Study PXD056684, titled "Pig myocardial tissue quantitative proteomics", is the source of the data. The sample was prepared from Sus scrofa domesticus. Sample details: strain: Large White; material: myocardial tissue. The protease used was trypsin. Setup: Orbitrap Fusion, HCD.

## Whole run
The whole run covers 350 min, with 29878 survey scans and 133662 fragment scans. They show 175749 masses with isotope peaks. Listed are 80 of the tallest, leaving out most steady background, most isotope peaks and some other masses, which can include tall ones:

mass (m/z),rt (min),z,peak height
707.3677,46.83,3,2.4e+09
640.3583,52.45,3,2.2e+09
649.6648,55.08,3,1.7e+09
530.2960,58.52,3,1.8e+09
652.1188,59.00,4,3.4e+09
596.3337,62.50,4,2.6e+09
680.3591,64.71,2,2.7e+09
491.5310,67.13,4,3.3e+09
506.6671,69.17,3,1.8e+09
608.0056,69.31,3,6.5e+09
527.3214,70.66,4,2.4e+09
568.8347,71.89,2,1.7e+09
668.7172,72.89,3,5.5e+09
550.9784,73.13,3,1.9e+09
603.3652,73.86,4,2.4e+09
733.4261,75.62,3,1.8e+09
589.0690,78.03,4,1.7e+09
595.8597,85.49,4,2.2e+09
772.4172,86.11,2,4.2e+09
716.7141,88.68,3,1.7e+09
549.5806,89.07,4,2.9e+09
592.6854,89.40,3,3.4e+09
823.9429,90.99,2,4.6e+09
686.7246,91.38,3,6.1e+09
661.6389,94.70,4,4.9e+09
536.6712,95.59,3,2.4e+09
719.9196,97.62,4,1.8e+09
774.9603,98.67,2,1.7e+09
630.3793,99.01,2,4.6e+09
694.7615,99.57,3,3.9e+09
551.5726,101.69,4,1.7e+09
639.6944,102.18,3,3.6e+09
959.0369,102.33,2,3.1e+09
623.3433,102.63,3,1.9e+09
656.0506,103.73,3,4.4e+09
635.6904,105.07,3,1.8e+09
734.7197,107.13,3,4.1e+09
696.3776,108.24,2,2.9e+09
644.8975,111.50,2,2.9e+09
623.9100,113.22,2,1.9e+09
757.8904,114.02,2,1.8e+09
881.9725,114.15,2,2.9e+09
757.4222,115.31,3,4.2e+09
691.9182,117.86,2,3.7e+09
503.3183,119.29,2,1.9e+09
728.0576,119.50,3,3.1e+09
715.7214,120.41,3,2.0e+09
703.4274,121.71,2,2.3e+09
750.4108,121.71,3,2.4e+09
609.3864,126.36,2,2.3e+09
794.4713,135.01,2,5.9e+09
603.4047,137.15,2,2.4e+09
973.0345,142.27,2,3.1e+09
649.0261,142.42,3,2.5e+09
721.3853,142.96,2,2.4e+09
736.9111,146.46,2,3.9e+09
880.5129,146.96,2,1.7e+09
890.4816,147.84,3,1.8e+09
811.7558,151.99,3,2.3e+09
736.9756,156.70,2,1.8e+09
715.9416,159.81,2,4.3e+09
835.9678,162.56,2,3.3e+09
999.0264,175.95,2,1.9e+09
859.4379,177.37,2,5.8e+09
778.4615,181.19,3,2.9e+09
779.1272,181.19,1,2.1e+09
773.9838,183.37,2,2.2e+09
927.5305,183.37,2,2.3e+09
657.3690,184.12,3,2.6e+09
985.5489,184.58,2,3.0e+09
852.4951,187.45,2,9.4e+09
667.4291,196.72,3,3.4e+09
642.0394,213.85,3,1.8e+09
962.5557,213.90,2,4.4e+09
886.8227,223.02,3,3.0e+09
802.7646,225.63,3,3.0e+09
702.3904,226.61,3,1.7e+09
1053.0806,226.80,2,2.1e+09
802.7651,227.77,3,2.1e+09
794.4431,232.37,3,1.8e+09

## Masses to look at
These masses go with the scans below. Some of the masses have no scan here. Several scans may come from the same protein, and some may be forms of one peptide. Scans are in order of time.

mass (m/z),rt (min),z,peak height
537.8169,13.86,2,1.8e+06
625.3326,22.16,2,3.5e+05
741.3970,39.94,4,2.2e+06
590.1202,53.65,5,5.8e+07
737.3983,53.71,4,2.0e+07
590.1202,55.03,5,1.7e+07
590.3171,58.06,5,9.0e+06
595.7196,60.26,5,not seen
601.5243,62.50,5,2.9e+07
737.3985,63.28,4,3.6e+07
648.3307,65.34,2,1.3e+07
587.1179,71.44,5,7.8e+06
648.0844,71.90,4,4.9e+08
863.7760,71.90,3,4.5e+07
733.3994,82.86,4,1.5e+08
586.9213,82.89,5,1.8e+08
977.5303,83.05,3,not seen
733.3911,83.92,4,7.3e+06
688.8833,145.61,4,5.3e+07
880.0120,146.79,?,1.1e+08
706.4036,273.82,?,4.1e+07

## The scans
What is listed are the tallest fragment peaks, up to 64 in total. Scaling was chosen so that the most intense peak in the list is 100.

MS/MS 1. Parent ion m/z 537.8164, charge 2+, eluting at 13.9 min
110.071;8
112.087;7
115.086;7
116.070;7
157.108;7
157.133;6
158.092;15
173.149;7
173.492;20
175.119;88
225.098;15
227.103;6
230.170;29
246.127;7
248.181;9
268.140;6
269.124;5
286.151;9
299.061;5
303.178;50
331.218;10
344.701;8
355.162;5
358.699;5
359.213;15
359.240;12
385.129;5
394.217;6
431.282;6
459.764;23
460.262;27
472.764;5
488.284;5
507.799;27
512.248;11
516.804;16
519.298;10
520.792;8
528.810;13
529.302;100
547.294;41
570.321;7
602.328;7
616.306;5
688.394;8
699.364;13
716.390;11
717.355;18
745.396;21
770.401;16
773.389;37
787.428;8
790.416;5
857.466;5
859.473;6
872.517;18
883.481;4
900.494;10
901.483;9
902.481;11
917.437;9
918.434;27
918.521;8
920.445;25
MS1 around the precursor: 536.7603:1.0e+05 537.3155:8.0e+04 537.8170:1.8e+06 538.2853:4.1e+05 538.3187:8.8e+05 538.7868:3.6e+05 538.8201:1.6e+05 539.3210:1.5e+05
Ranked matches:
  (tmt)-SRNEALR: possible
  (tmt)-SRNEAIR: possible
Fragment ions for the first candidate: 112.087 = immonium R-NH3 | 157.108 = y1-H2O | 158.092 = y1-NH3 | 175.119 = y1 | 230.170 = whole tag | 358.699 = b4++ | 359.240 = y3 | 394.217 = b5++ | 488.284 = y4 | 528.810 = precursor-H2O++ | 529.302 = precursor-NH3++ | 570.321 = b3-NH3 | 602.328 = y5 | 688.394 = a4 | 699.364 = b4-NH3 | 716.390 = b4 | 770.401 = b5-NH3 | 787.428 = b5 | 883.481 = b6-NH3

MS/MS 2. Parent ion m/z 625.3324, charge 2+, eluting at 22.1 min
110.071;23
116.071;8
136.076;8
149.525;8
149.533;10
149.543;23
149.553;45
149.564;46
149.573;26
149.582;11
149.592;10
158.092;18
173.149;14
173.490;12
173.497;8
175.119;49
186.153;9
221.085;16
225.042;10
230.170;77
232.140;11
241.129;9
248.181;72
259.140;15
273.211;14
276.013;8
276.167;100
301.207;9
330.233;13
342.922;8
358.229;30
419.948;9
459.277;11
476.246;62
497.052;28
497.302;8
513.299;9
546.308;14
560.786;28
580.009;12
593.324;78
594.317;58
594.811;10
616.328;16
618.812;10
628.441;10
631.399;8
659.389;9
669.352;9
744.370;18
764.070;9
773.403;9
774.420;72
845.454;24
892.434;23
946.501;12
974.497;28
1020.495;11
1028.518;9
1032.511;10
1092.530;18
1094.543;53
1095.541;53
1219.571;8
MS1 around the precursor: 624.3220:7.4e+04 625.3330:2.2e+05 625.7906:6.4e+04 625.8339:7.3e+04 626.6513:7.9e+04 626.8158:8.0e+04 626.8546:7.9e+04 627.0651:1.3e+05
Ranked matches:
  (tmt)-QTSLDAETR: confident
Fragment ions: 158.092 = y1-NH3 | 175.119 = y1 | 230.170 = whole tag | 259.140 = y2-NH3 | 276.167 = y2 | 330.233 = a1 | 358.229 = b1 | 459.277 = b2 | 476.246 = y4 | 546.308 = b3 | 616.328 = precursor-H2O++ | 631.399 = a4 | 659.389 = b4 | 774.420 = b5 | 845.454 = b6 | 892.434 = y8 | 946.501 = a7 | 974.497 = b7

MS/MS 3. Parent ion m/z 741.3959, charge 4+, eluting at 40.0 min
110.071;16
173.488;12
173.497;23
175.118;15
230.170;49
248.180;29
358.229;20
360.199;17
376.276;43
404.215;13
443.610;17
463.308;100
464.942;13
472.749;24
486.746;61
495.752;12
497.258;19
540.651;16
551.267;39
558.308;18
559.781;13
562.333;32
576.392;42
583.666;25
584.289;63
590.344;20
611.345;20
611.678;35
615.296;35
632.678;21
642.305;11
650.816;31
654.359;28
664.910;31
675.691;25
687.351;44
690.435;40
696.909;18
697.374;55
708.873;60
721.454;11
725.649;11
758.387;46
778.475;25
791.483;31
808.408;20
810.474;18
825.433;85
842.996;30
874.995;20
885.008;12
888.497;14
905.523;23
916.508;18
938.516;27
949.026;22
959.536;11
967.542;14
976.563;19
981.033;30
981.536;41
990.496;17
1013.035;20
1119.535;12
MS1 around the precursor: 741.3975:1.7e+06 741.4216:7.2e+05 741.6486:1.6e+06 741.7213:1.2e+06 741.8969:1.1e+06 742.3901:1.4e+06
Ranked matches:
  (tmt)-K(tmt)K(tmt)M(ox)EGDLNEM(ox)EIQLSHANR: confident
Fragment ions: 110.071 = immonium H | 175.118 = y1 | 230.170 = whole tag | 360.199 = y3 | 404.215 = y7-H2O++ | 464.942 = b6+++ | 497.258 = y4 | 540.651 = b8+++ | 583.666 = b9+++ | 584.289 = y5 | 632.678 = b10+++ | 675.691 = b11+++ | 696.909 = b6++ | 697.374 = y6 | 808.408 = y7-NH3 | 810.474 = b8++ | 825.433 = y7 | 874.995 = b9++ | 938.516 = y8 | 1013.035 = b11++

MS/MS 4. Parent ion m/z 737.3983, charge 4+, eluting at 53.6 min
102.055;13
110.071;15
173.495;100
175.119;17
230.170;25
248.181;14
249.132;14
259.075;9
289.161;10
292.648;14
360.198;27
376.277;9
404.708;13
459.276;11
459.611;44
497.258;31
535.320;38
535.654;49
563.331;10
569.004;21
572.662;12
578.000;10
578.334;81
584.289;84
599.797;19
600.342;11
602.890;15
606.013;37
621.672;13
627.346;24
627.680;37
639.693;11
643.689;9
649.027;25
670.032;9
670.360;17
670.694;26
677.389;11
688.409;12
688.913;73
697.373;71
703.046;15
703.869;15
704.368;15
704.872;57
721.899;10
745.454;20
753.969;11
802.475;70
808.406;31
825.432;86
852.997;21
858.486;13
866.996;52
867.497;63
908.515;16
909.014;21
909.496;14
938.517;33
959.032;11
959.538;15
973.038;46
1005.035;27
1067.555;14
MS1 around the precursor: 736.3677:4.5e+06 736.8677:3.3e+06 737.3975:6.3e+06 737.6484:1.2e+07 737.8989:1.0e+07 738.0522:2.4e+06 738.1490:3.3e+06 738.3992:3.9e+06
Compared with scan 3, the neutral mass is about 15.99 Da lighter. The peaks in common include scan 3's y1, y3, y4, y5, y6, y7 and y8. Moved by the same mass, divided by the ion's charge: scan 3's b6++ to 688.913, b6+++ to 459.611, b8++ to 802.475, b8+++ to 535.320, b9++ to 866.996.
Ranked matches:
  (tmt)-K(tmt)K(tmt)MEGDLNEM(ox)EIQLSHANR: confident
Fragment ions: 102.055 = immonium E | 110.071 = immonium H | 175.119 = y1 | 230.170 = whole tag | 249.132 = y4++ | 289.161 = y2 | 292.648 = y5++ | 360.198 = y3 | 404.708 = y7-NH3++ | 459.611 = b6+++ | 497.258 = y4 | 535.320 = b8+++ | 535.654 = b8+++ 13C | 578.334 = b9+++ | 584.289 = y5 | 602.890 = b4++ | 627.346 = b10+++ | 627.680 = b10+++ 13C | 670.360 = b11+++ | 670.694 = b11+++ 13C | 688.913 = b6++ | 697.373 = y6 | 745.454 = b7++ | 802.475 = b8++ | 808.406 = y7-NH3 | 825.432 = y7 | 858.486 = b9-NH3++ | 866.996 = b9++ | 867.497 = b9++ 13C | 938.517 = y8 | 1005.035 = b11++ | 1067.555 = y9

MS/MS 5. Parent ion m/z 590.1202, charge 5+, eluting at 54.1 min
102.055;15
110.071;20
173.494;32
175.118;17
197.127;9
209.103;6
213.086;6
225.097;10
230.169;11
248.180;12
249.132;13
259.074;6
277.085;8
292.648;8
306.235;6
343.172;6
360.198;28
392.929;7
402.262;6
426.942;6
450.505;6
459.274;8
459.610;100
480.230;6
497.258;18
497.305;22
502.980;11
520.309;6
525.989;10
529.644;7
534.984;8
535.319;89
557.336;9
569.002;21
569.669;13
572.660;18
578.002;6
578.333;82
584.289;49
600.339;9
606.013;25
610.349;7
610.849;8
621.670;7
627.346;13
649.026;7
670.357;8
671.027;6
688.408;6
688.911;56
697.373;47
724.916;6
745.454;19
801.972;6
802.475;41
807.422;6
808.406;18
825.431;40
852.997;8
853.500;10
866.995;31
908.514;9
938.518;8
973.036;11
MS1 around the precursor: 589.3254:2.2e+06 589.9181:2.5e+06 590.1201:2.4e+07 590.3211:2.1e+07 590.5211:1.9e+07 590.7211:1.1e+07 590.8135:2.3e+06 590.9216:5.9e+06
The same neutral mass as scan 4, in a different charge state and at about the same time. Shared peaks include that scan's y3, y4, y4++, y5, y5++, y6, y7 and y8.
Ranked matches:
  (tmt)-K(tmt)K(tmt)MEGDLNEM(ox)EIQLSHANR: confident
Fragment ions: 102.055 = immonium E | 110.071 = immonium H | 175.118 = y1 | 209.103 = int HA | 225.097 = int SH | 230.169 = whole tag | 249.132 = y4++ | 259.074 = int EM(ox)-H2O | 277.085 = int EM(ox) | 292.648 = y5++ | 343.172 = y3-NH3 | 360.198 = y3 | 402.262 = b4+++ | 459.610 = b6+++ | 480.230 = y4-NH3 | 497.258 = y4 | 497.305 = b7+++ | 535.319 = b8+++ | 578.333 = b9+++ | 584.289 = y5 | 627.346 = b10+++ | 670.357 = b11+++ | 688.911 = b6++ | 697.373 = y6 | 745.454 = b7++ | 802.475 = b8++ | 807.422 = y7-H2O | 808.406 = y7-NH3 | 825.431 = y7 | 866.995 = b9++ | 938.518 = y8

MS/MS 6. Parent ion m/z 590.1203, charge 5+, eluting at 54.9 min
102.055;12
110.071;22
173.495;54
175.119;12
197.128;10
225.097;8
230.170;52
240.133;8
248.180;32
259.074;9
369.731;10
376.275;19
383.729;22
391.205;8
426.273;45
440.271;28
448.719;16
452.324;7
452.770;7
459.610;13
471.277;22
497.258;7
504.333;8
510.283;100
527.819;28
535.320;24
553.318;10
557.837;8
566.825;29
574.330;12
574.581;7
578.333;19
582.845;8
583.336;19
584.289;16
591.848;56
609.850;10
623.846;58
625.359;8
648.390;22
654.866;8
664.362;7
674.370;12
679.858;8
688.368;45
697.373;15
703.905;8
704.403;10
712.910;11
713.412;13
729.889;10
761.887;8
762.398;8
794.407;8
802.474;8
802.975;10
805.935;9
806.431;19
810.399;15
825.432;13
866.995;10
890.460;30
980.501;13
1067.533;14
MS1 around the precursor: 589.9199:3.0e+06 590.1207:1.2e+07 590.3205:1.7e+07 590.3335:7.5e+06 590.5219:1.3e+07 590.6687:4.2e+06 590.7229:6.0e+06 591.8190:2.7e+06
The same precursor as scan 5. Recurring here: that scan's b8+++, b9++, b9+++, y1, y4, y5, y6 and y7.
Ranked matches:
  (tmt)-K(tmt)K(tmt)MEGDLNEM(ox)EIQLSHANR: probable
Fragment ions: 102.055 = immonium E | 110.071 = immonium H | 175.119 = y1 | 230.170 = whole tag | 459.610 = b6+++ | 497.258 = y4 | 535.320 = b8+++ | 578.333 = b9+++ | 584.289 = y5 | 697.373 = y6 | 802.474 = b8++ | 802.975 = b8++ 13C | 825.432 = y7 | 866.995 = b9++

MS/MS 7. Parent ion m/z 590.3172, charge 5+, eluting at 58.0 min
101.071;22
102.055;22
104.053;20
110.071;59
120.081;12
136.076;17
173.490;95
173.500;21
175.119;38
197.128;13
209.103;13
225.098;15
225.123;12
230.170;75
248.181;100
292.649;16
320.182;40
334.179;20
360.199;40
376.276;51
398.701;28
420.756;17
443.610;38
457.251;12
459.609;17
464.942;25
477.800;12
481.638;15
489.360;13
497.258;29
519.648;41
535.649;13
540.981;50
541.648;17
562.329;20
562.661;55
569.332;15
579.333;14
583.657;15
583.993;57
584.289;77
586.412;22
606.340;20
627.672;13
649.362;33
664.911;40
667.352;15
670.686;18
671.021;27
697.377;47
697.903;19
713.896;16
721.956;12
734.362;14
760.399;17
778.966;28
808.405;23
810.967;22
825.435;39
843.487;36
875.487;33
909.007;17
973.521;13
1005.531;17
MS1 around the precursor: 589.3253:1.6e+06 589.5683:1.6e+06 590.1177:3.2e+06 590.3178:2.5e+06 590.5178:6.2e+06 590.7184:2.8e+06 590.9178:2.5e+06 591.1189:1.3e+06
Relative to scan 6, the neutral mass is about 0.98 Da heavier. The peaks in common include that scan's y1, y4, y5, y6 and y7.
Ranked matches:
  (tmt)-K(tmt)K(tmt)M(ox)EGDLN(deam)EMEIQLSHANR: probable
Fragment ions: 101.071 = immonium Q | 102.055 = immonium E | 104.053 = immonium M | 110.071 = immonium H | 175.119 = y1 | 230.170 = whole tag | 292.649 = y5++ | 360.199 = y3 | 464.942 = b6+++ | 497.258 = y4 | 540.981 = b8+++ | 583.993 = b9+++ | 584.289 = y5 | 627.672 = b10+++ | 670.686 = b11+++ | 671.021 = b11+++ 13C | 697.377 = y6 | 808.405 = y7-NH3 | 810.967 = b8++ | 825.435 = y7 | 875.487 = b9++ | 1005.531 = b11++

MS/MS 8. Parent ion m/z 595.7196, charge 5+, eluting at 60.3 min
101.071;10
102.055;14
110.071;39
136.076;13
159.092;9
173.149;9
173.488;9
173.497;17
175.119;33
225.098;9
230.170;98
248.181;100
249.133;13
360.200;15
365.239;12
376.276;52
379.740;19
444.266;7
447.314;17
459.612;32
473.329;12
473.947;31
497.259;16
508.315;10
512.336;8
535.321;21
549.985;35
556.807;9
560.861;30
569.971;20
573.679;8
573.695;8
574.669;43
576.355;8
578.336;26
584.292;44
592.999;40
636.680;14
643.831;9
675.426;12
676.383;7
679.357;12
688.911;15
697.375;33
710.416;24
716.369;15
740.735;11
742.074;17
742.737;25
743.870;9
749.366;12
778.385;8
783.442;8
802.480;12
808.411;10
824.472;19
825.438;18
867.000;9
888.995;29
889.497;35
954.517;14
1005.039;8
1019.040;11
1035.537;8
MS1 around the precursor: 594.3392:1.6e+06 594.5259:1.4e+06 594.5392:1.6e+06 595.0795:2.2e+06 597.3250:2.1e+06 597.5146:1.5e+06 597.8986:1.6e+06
Against scan 3, this peptide measures about 12.01 Da heavier. Recurring here: scan 3's y1, y3, y4, y5, y6 and y7. Moved by the same mass, divided by the ion's charge: scan 3's b10+++ to 636.680, b11++ to 1019.040.
Ranked matches:
  (tmt)-K(tmt)K(tmt)MEGDLNE(co2)MEIQLSHANR: likely
  (tmt)-K(tmt)K(tmt)MEGDLNEME(co2)IQLSHANR: unlikely
Fragment ions for the first candidate: 101.071 = immonium Q | 102.055 = immonium E | 110.071 = immonium H | 175.119 = y1 | 230.170 = whole tag | 249.133 = y4++ | 360.200 = y3 | 459.612 = b6+++ | 497.259 = y4 | 535.321 = b8+++ | 584.292 = y5 | 592.999 = b9+++ | 636.680 = b10+++ | 688.911 = b6++ | 697.375 = y6 | 802.480 = b8++ | 808.411 = y7-NH3 | 825.438 = y7 | 888.995 = b9++ | 889.497 = b9++ 13C | 954.517 = b10++ | 1019.040 = b11++

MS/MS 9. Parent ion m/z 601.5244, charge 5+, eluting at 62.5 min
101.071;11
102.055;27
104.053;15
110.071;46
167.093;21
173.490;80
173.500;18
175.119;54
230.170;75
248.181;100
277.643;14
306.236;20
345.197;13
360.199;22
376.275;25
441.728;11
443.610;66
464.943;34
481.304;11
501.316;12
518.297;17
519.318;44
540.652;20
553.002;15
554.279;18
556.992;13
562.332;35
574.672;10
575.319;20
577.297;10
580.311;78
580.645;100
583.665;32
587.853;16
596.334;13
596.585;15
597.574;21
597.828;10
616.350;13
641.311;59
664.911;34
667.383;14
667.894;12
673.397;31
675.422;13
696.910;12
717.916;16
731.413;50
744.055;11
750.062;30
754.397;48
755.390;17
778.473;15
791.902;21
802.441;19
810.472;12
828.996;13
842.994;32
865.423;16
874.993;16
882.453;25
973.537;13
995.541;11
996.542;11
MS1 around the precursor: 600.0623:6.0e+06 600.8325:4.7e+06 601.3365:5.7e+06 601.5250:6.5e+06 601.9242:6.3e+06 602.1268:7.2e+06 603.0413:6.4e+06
Against scan 3, this peptide measures about 41.03 Da heavier. The peaks in common include that scan's b6++, b6+++, b8++, b8+++, b9++, b9+++, y1 and y3.
Ranked matches:
  (tmt)-K(tmt)K(tmt)M(ox)EGDLNEMEIQLSH(cam)ANR: probable
Fragment ions: 101.071 = immonium Q | 102.055 = immonium E | 104.053 = immonium M | 110.071 = immonium H | 175.119 = y1 | 230.170 = whole tag | 277.643 = y4++ | 360.199 = y3 | 441.728 = y7++ | 464.943 = b6+++ | 540.652 = b8+++ | 554.279 = y4 | 583.665 = b9+++ | 641.311 = y5 | 696.910 = b6++ | 754.397 = y6 | 810.472 = b8++ | 865.423 = y7-NH3 | 874.993 = b9++ | 882.453 = y7 | 995.541 = y8 | 996.542 = y8 13C

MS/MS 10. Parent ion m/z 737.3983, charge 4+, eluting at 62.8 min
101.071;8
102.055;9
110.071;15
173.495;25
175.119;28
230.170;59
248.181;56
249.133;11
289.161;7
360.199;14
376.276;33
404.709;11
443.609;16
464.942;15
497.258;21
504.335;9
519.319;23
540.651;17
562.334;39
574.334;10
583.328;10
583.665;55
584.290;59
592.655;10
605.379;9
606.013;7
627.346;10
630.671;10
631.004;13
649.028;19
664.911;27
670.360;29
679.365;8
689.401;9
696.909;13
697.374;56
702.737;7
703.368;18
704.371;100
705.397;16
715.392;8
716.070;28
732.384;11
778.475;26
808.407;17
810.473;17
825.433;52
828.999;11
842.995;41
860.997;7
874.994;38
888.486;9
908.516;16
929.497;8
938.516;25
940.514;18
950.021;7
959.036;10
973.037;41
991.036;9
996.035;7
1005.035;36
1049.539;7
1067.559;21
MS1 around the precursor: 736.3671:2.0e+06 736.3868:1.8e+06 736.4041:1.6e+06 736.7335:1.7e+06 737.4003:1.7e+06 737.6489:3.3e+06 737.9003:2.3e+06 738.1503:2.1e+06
Same precursor as scan 4, but 9 min later. A modification may sit on another residue here, which would move the fragments between the two sites. The peaks in common include scan 4's y3, y4, y4++, y5, y6, y7, y8 and y9.
Ranked matches:
  (tmt)-K(tmt)K(tmt)M(ox)EGDLNEMEIQLSHANR: confident
Fragment ions: 101.071 = immonium Q | 102.055 = immonium E | 110.071 = immonium H | 175.119 = y1 | 230.170 = whole tag | 249.133 = y4++ | 289.161 = y2 | 360.199 = y3 | 404.709 = y7-NH3++ | 464.942 = b6+++ | 497.258 = y4 | 540.651 = b8+++ | 583.665 = b9+++ | 584.290 = y5 | 627.346 = b10+++ | 670.360 = b11+++ | 679.365 = y6-H2O | 696.909 = b6++ | 697.374 = y6 | 808.407 = y7-NH3 | 810.473 = b8++ | 825.433 = y7 | 874.994 = b9++ | 938.516 = y8 | 940.514 = b10++ | 996.035 = b11-H2O++ | 1005.035 = b11++ | 1049.539 = y9-H2O | 1067.559 = y9

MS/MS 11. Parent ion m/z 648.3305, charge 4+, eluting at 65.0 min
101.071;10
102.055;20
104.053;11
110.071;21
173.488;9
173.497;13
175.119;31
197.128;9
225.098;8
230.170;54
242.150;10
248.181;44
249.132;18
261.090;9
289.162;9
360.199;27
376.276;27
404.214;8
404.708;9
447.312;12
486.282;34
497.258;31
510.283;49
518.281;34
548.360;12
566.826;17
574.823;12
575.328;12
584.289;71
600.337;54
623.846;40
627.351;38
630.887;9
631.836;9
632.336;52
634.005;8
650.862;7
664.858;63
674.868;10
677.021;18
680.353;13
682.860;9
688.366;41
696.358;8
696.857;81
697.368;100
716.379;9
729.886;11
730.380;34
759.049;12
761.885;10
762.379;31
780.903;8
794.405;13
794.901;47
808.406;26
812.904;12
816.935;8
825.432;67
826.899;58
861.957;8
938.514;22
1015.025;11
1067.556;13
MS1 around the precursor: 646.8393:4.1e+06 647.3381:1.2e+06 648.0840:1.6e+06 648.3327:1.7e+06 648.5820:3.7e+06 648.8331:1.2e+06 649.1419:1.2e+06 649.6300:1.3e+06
Compared with scan 7, the neutral mass is about 357.26 Da lighter. Shared peaks include that scan's y1, y3, y4, y5, y6 and y7. Shifted by that mass, divided by the ion's charge: that scan's b8++ to 632.336 (b7++ here), b9++ to 696.857 (b8++ here), b11++ to 826.899 (b10++ here).
Ranked matches:
  (tmt)-K(tmt)M(ox)EGDLN(deam)EMEIQLSHANR: confident
Fragment ions: 101.071 = immonium Q | 102.055 = immonium E | 104.053 = immonium M | 110.071 = immonium H | 175.119 = y1 | 225.098 = int SH | 230.170 = whole tag | 242.150 = int IQ | 249.132 = y4++ | 261.090 = int EM | 289.162 = y2 | 360.199 = y3 | 404.214 = y7-H2O++ | 404.708 = y7-NH3++ | 497.258 = y4 | 518.281 = b5++ | 574.823 = b6++ | 575.328 = b6++ 13C | 584.289 = y5 | 632.336 = b7++ | 680.353 = y6-NH3 | 696.857 = b8++ | 697.368 = y6 | 762.379 = b9++ | 808.406 = y7-NH3 | 825.432 = y7 | 826.899 = b10++ | 938.514 = y8 | 1067.556 = y9

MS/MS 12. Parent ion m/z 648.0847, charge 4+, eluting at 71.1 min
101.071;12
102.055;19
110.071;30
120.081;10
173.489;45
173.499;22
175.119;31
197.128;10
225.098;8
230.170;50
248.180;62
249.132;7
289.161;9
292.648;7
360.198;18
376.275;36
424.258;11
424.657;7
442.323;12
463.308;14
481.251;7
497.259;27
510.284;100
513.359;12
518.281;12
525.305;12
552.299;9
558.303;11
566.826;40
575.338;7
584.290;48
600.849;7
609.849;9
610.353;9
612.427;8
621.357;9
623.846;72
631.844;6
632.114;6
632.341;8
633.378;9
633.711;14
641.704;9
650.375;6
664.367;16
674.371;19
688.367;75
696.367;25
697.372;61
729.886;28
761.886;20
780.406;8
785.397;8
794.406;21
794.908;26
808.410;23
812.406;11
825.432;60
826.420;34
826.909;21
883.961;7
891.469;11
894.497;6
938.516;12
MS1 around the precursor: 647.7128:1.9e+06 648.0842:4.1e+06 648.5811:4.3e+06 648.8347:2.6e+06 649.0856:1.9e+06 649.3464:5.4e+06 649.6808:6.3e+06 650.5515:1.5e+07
Compared with scan 11, this peptide measures about 0.98 Da lighter. The peaks in common include that scan's y2, y3, y4, y4++, y5, y6, y7 and y8. Moved by the same mass, divided by the ion's charge: that scan's b9++ to 761.886.
Ranked matches:
  (tmt)-K(tmt)MEGDLNEM(ox)EIQLSHANR: confident
Fragment ions: 101.071 = immonium Q | 102.055 = immonium E | 110.071 = immonium H | 175.119 = y1 | 225.098 = int SH | 230.170 = whole tag | 249.132 = y4++ | 289.161 = y2 | 292.648 = y5++ | 360.198 = y3 | 424.258 = b3++ | 497.259 = y4 | 510.284 = b5++ | 566.826 = b6++ | 584.290 = y5 | 623.846 = b7++ | 688.367 = b8++ | 697.372 = y6 | 761.886 = b9++ | 808.410 = y7-NH3 | 825.432 = y7 | 938.516 = y8

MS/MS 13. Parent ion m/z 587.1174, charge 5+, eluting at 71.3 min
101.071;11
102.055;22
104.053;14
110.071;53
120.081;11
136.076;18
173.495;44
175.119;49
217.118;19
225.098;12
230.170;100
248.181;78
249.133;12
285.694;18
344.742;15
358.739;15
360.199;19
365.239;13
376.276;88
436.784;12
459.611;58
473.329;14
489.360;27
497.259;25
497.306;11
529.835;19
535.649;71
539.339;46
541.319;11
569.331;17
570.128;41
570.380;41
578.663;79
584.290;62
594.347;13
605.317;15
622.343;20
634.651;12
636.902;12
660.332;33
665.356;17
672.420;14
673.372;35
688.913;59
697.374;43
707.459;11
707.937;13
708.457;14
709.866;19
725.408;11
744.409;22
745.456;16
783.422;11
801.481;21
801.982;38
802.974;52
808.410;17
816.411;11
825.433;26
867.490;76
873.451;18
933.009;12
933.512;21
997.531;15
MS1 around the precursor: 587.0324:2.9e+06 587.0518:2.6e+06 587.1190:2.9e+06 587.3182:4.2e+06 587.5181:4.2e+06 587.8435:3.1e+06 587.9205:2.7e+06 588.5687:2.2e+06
Against scan 7, this peptide measures about 16.00 Da lighter. Shared peaks include that scan's y1, y3, y4, y5, y6 and y7. Shifted by that mass, divided by the ion's charge: that scan's b6+++ to 459.611, b8++ to 802.974, b8+++ to 535.649, b9++ to 867.490, b9+++ to 578.663.
Ranked matches:
  (tmt)-K(tmt)K(tmt)MEGDLN(deam)EMEIQLSHANR: confident
Fragment ions: 101.071 = immonium Q | 102.055 = immonium E | 104.053 = immonium M | 110.071 = immonium H | 175.119 = y1 | 225.098 = int SH | 230.170 = whole tag | 249.133 = y4++ | 360.199 = y3 | 459.611 = b6+++ | 497.259 = y4 | 497.306 = b7+++ | 535.649 = b8+++ | 578.663 = b9+++ | 584.290 = y5 | 622.343 = b10+++ | 665.356 = b11+++ | 688.913 = b6++ | 697.374 = y6 | 745.456 = b7++ | 802.974 = b8++ | 808.410 = y7-NH3 | 825.433 = y7 | 867.490 = b9++ | 933.009 = b10++ | 933.512 = b10++ 13C | 997.531 = b11++

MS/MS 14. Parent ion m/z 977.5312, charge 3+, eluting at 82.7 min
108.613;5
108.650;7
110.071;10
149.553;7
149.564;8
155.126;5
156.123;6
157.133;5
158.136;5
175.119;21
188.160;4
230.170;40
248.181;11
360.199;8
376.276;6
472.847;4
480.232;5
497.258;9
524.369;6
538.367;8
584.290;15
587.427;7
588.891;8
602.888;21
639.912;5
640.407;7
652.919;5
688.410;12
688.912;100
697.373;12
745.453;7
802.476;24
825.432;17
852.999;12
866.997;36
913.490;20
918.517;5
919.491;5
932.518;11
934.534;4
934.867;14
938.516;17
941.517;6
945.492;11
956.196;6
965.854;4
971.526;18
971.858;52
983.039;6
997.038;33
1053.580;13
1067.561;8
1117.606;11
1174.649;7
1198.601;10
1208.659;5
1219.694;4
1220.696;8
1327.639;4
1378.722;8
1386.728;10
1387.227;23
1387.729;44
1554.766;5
Compared with scan 13, the neutral mass is about 0.98 Da lighter. Shared peaks include scan 13's b6++, b7++, y1, y3, y4, y5, y6 and y7. Shifted by that mass, divided by the ion's charge: that scan's b8++ to 802.476, b9++ to 866.997, b10++ to 932.518, b11++ to 997.038.
Ranked matches:
  (tmt)-K(tmt)K(tmt)MEGDLNEMEIQLSHANR: confident
Fragment ions: 110.071 = immonium H | 175.119 = y1 | 230.170 = whole tag | 360.199 = y3 | 472.847 = b2++ | 480.232 = y4-NH3 | 497.258 = y4 | 538.367 = b3++ | 584.290 = y5 | 587.427 = b1 | 602.888 = b4++ | 688.912 = b6++ | 697.373 = y6 | 745.453 = b7++ | 802.476 = b8++ | 825.432 = y7 | 866.997 = b9++ | 932.518 = b10++ | 938.516 = y8 | 971.526 = precursor-H2O+++ | 971.858 = precursor-NH3+++ | 997.038 = b11++ | 1053.580 = b12++ | 1067.561 = y9 | 1117.606 = b13++ | 1198.601 = y10 | 1208.659 = b15-H2O++ | 1327.639 = y11 | 1554.766 = y13

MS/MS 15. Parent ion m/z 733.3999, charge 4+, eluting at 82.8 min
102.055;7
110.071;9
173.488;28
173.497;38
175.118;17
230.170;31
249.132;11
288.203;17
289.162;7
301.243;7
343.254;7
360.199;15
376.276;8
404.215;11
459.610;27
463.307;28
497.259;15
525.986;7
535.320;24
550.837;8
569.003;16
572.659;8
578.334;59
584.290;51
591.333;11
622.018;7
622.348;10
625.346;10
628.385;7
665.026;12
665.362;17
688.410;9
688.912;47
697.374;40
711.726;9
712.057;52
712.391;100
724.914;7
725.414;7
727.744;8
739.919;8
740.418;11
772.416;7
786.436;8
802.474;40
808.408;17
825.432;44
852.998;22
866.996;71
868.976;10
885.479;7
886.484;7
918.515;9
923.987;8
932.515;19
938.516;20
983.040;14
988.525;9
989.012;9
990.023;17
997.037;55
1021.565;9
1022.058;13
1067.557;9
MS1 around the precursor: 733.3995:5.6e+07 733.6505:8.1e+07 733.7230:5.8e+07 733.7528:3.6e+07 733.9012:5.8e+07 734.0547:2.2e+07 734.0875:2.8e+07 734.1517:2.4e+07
Same neutral mass as scan 14, at another charge and at about the same time. The peaks in common include scan 14's y1, y3, y4, y5, y6, y7, y8 and y9.
Ranked matches:
  (tmt)-K(tmt)K(tmt)MEGDLNEMEIQLSHANR: confident
Fragment ions: 102.055 = immonium E | 110.071 = immonium H | 175.118 = y1 | 230.170 = whole tag | 249.132 = y4++ | 289.162 = y2 | 360.199 = y3 | 404.215 = y7-H2O++ | 459.610 = b6+++ | 497.259 = y4 | 535.320 = b8+++ | 578.334 = b9+++ | 584.290 = y5 | 622.018 = b10+++ | 622.348 = b10+++ 13C | 665.026 = b11+++ | 665.362 = b11+++ 13C | 688.912 = b6++ | 697.374 = y6 | 802.474 = b8++ | 808.408 = y7-NH3 | 825.432 = y7 | 866.996 = b9++ | 932.515 = b10++ | 938.516 = y8 | 988.525 = b11-NH3++ | 997.037 = b11++ | 1067.557 = y9

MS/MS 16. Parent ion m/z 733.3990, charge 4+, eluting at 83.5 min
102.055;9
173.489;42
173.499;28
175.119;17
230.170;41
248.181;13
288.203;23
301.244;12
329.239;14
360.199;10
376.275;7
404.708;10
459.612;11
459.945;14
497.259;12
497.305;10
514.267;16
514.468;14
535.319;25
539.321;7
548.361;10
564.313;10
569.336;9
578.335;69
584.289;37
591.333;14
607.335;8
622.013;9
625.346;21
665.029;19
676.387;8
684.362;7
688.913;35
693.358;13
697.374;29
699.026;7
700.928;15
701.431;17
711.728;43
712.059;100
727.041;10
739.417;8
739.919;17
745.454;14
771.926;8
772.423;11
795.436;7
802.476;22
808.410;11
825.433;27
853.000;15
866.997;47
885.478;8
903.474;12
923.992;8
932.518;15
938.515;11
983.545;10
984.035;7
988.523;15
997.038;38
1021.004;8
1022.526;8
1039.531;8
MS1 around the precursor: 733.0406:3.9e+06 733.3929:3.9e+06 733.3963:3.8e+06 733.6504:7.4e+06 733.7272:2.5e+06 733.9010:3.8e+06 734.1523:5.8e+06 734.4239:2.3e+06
Same precursor as scan 15. Recurring here: scan 15's b11+++, y1, y3, y4, y5, y6, y7 and y8.
Ranked matches:
  (tmt)-K(tmt)K(tmt)MEGDLNEMEIQLSHANR: confident
Fragment ions: 102.055 = immonium E | 175.119 = y1 | 230.170 = whole tag | 360.199 = y3 | 404.708 = y7-NH3++ | 459.612 = b6+++ | 459.945 = b6+++ 13C | 497.259 = y4 | 497.305 = b7+++ | 535.319 = b8+++ | 578.335 = b9+++ | 584.289 = y5 | 622.013 = b10+++ | 665.029 = b11+++ | 688.913 = b6++ | 697.374 = y6 | 745.454 = b7++ | 802.476 = b8++ | 808.410 = y7-NH3 | 825.433 = y7 | 866.997 = b9++ | 932.518 = b10++ | 938.515 = y8 | 988.523 = b11-NH3++ | 997.038 = b11++

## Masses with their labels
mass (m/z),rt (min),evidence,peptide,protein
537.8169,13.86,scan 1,(tmt)-SRNEALR (I or L uncertain),MYH7
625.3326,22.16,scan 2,(tmt)-QTSLDAETR,MYH7
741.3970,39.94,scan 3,(tmt)-K(tmt)K(tmt)M(ox)EGDLNEM(ox)EIQLSHANR,MYH7
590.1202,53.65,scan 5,(tmt)-K(tmt)K(tmt)MEGDLNEM(ox)EIQLSHANR,MYH7
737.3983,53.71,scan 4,(tmt)-K(tmt)K(tmt)MEGDLNEM(ox)EIQLSHANR,MYH7
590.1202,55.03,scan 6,(tmt)-K(tmt)K(tmt)MEGDLNEM(ox)EIQLSHANR,MYH7
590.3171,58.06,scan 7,(tmt)-K(tmt)K(tmt)M(ox)EGDLN(deam)EMEIQLSHANR,MYH7
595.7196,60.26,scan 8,(tmt)-K(tmt)K(tmt)MEGDLNE(co2)MEIQLSHANR (uncertain),"MYH7, if the peptide is right"
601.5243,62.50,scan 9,(tmt)-K(tmt)K(tmt)M(ox)EGDLNEMEIQLSH(cam)ANR,MYH7
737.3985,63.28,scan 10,(tmt)-K(tmt)K(tmt)M(ox)EGDLNEMEIQLSHANR,MYH7
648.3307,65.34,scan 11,(tmt)-K(tmt)M(ox)EGDLN(deam)EMEIQLSHANR,MYH7
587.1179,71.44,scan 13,(tmt)-K(tmt)K(tmt)MEGDLN(deam)EMEIQLSHANR,MYH7
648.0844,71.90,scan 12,(tmt)-K(tmt)MEGDLNEM(ox)EIQLSHANR,MYH7
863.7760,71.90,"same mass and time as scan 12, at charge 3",(tmt)-K(tmt)MEGDLNEM(ox)EIQLSHANR,MYH7
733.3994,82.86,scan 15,(tmt)-K(tmt)K(tmt)MEGDLNEMEIQLSHANR,MYH7
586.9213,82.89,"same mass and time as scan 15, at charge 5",(tmt)-K(tmt)K(tmt)MEGDLNEMEIQLSHANR,MYH7
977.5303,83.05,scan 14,(tmt)-K(tmt)K(tmt)MEGDLNEMEIQLSHANR,MYH7
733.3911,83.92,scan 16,(tmt)-K(tmt)K(tmt)MEGDLNEMEIQLSHANR,MYH7
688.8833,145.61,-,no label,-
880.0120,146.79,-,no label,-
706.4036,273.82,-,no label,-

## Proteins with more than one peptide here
- Scans 1, 2, 3, 4, 5, 6, 7, 9, 10, 11, 12, 13, 14, 15 and 16: 4 peptides of Myosin-7 (MYH7, P79293). These scans cover residues 1598-1613 and 1616-1634 of its 1935 residues. Scan 8 may belong here too.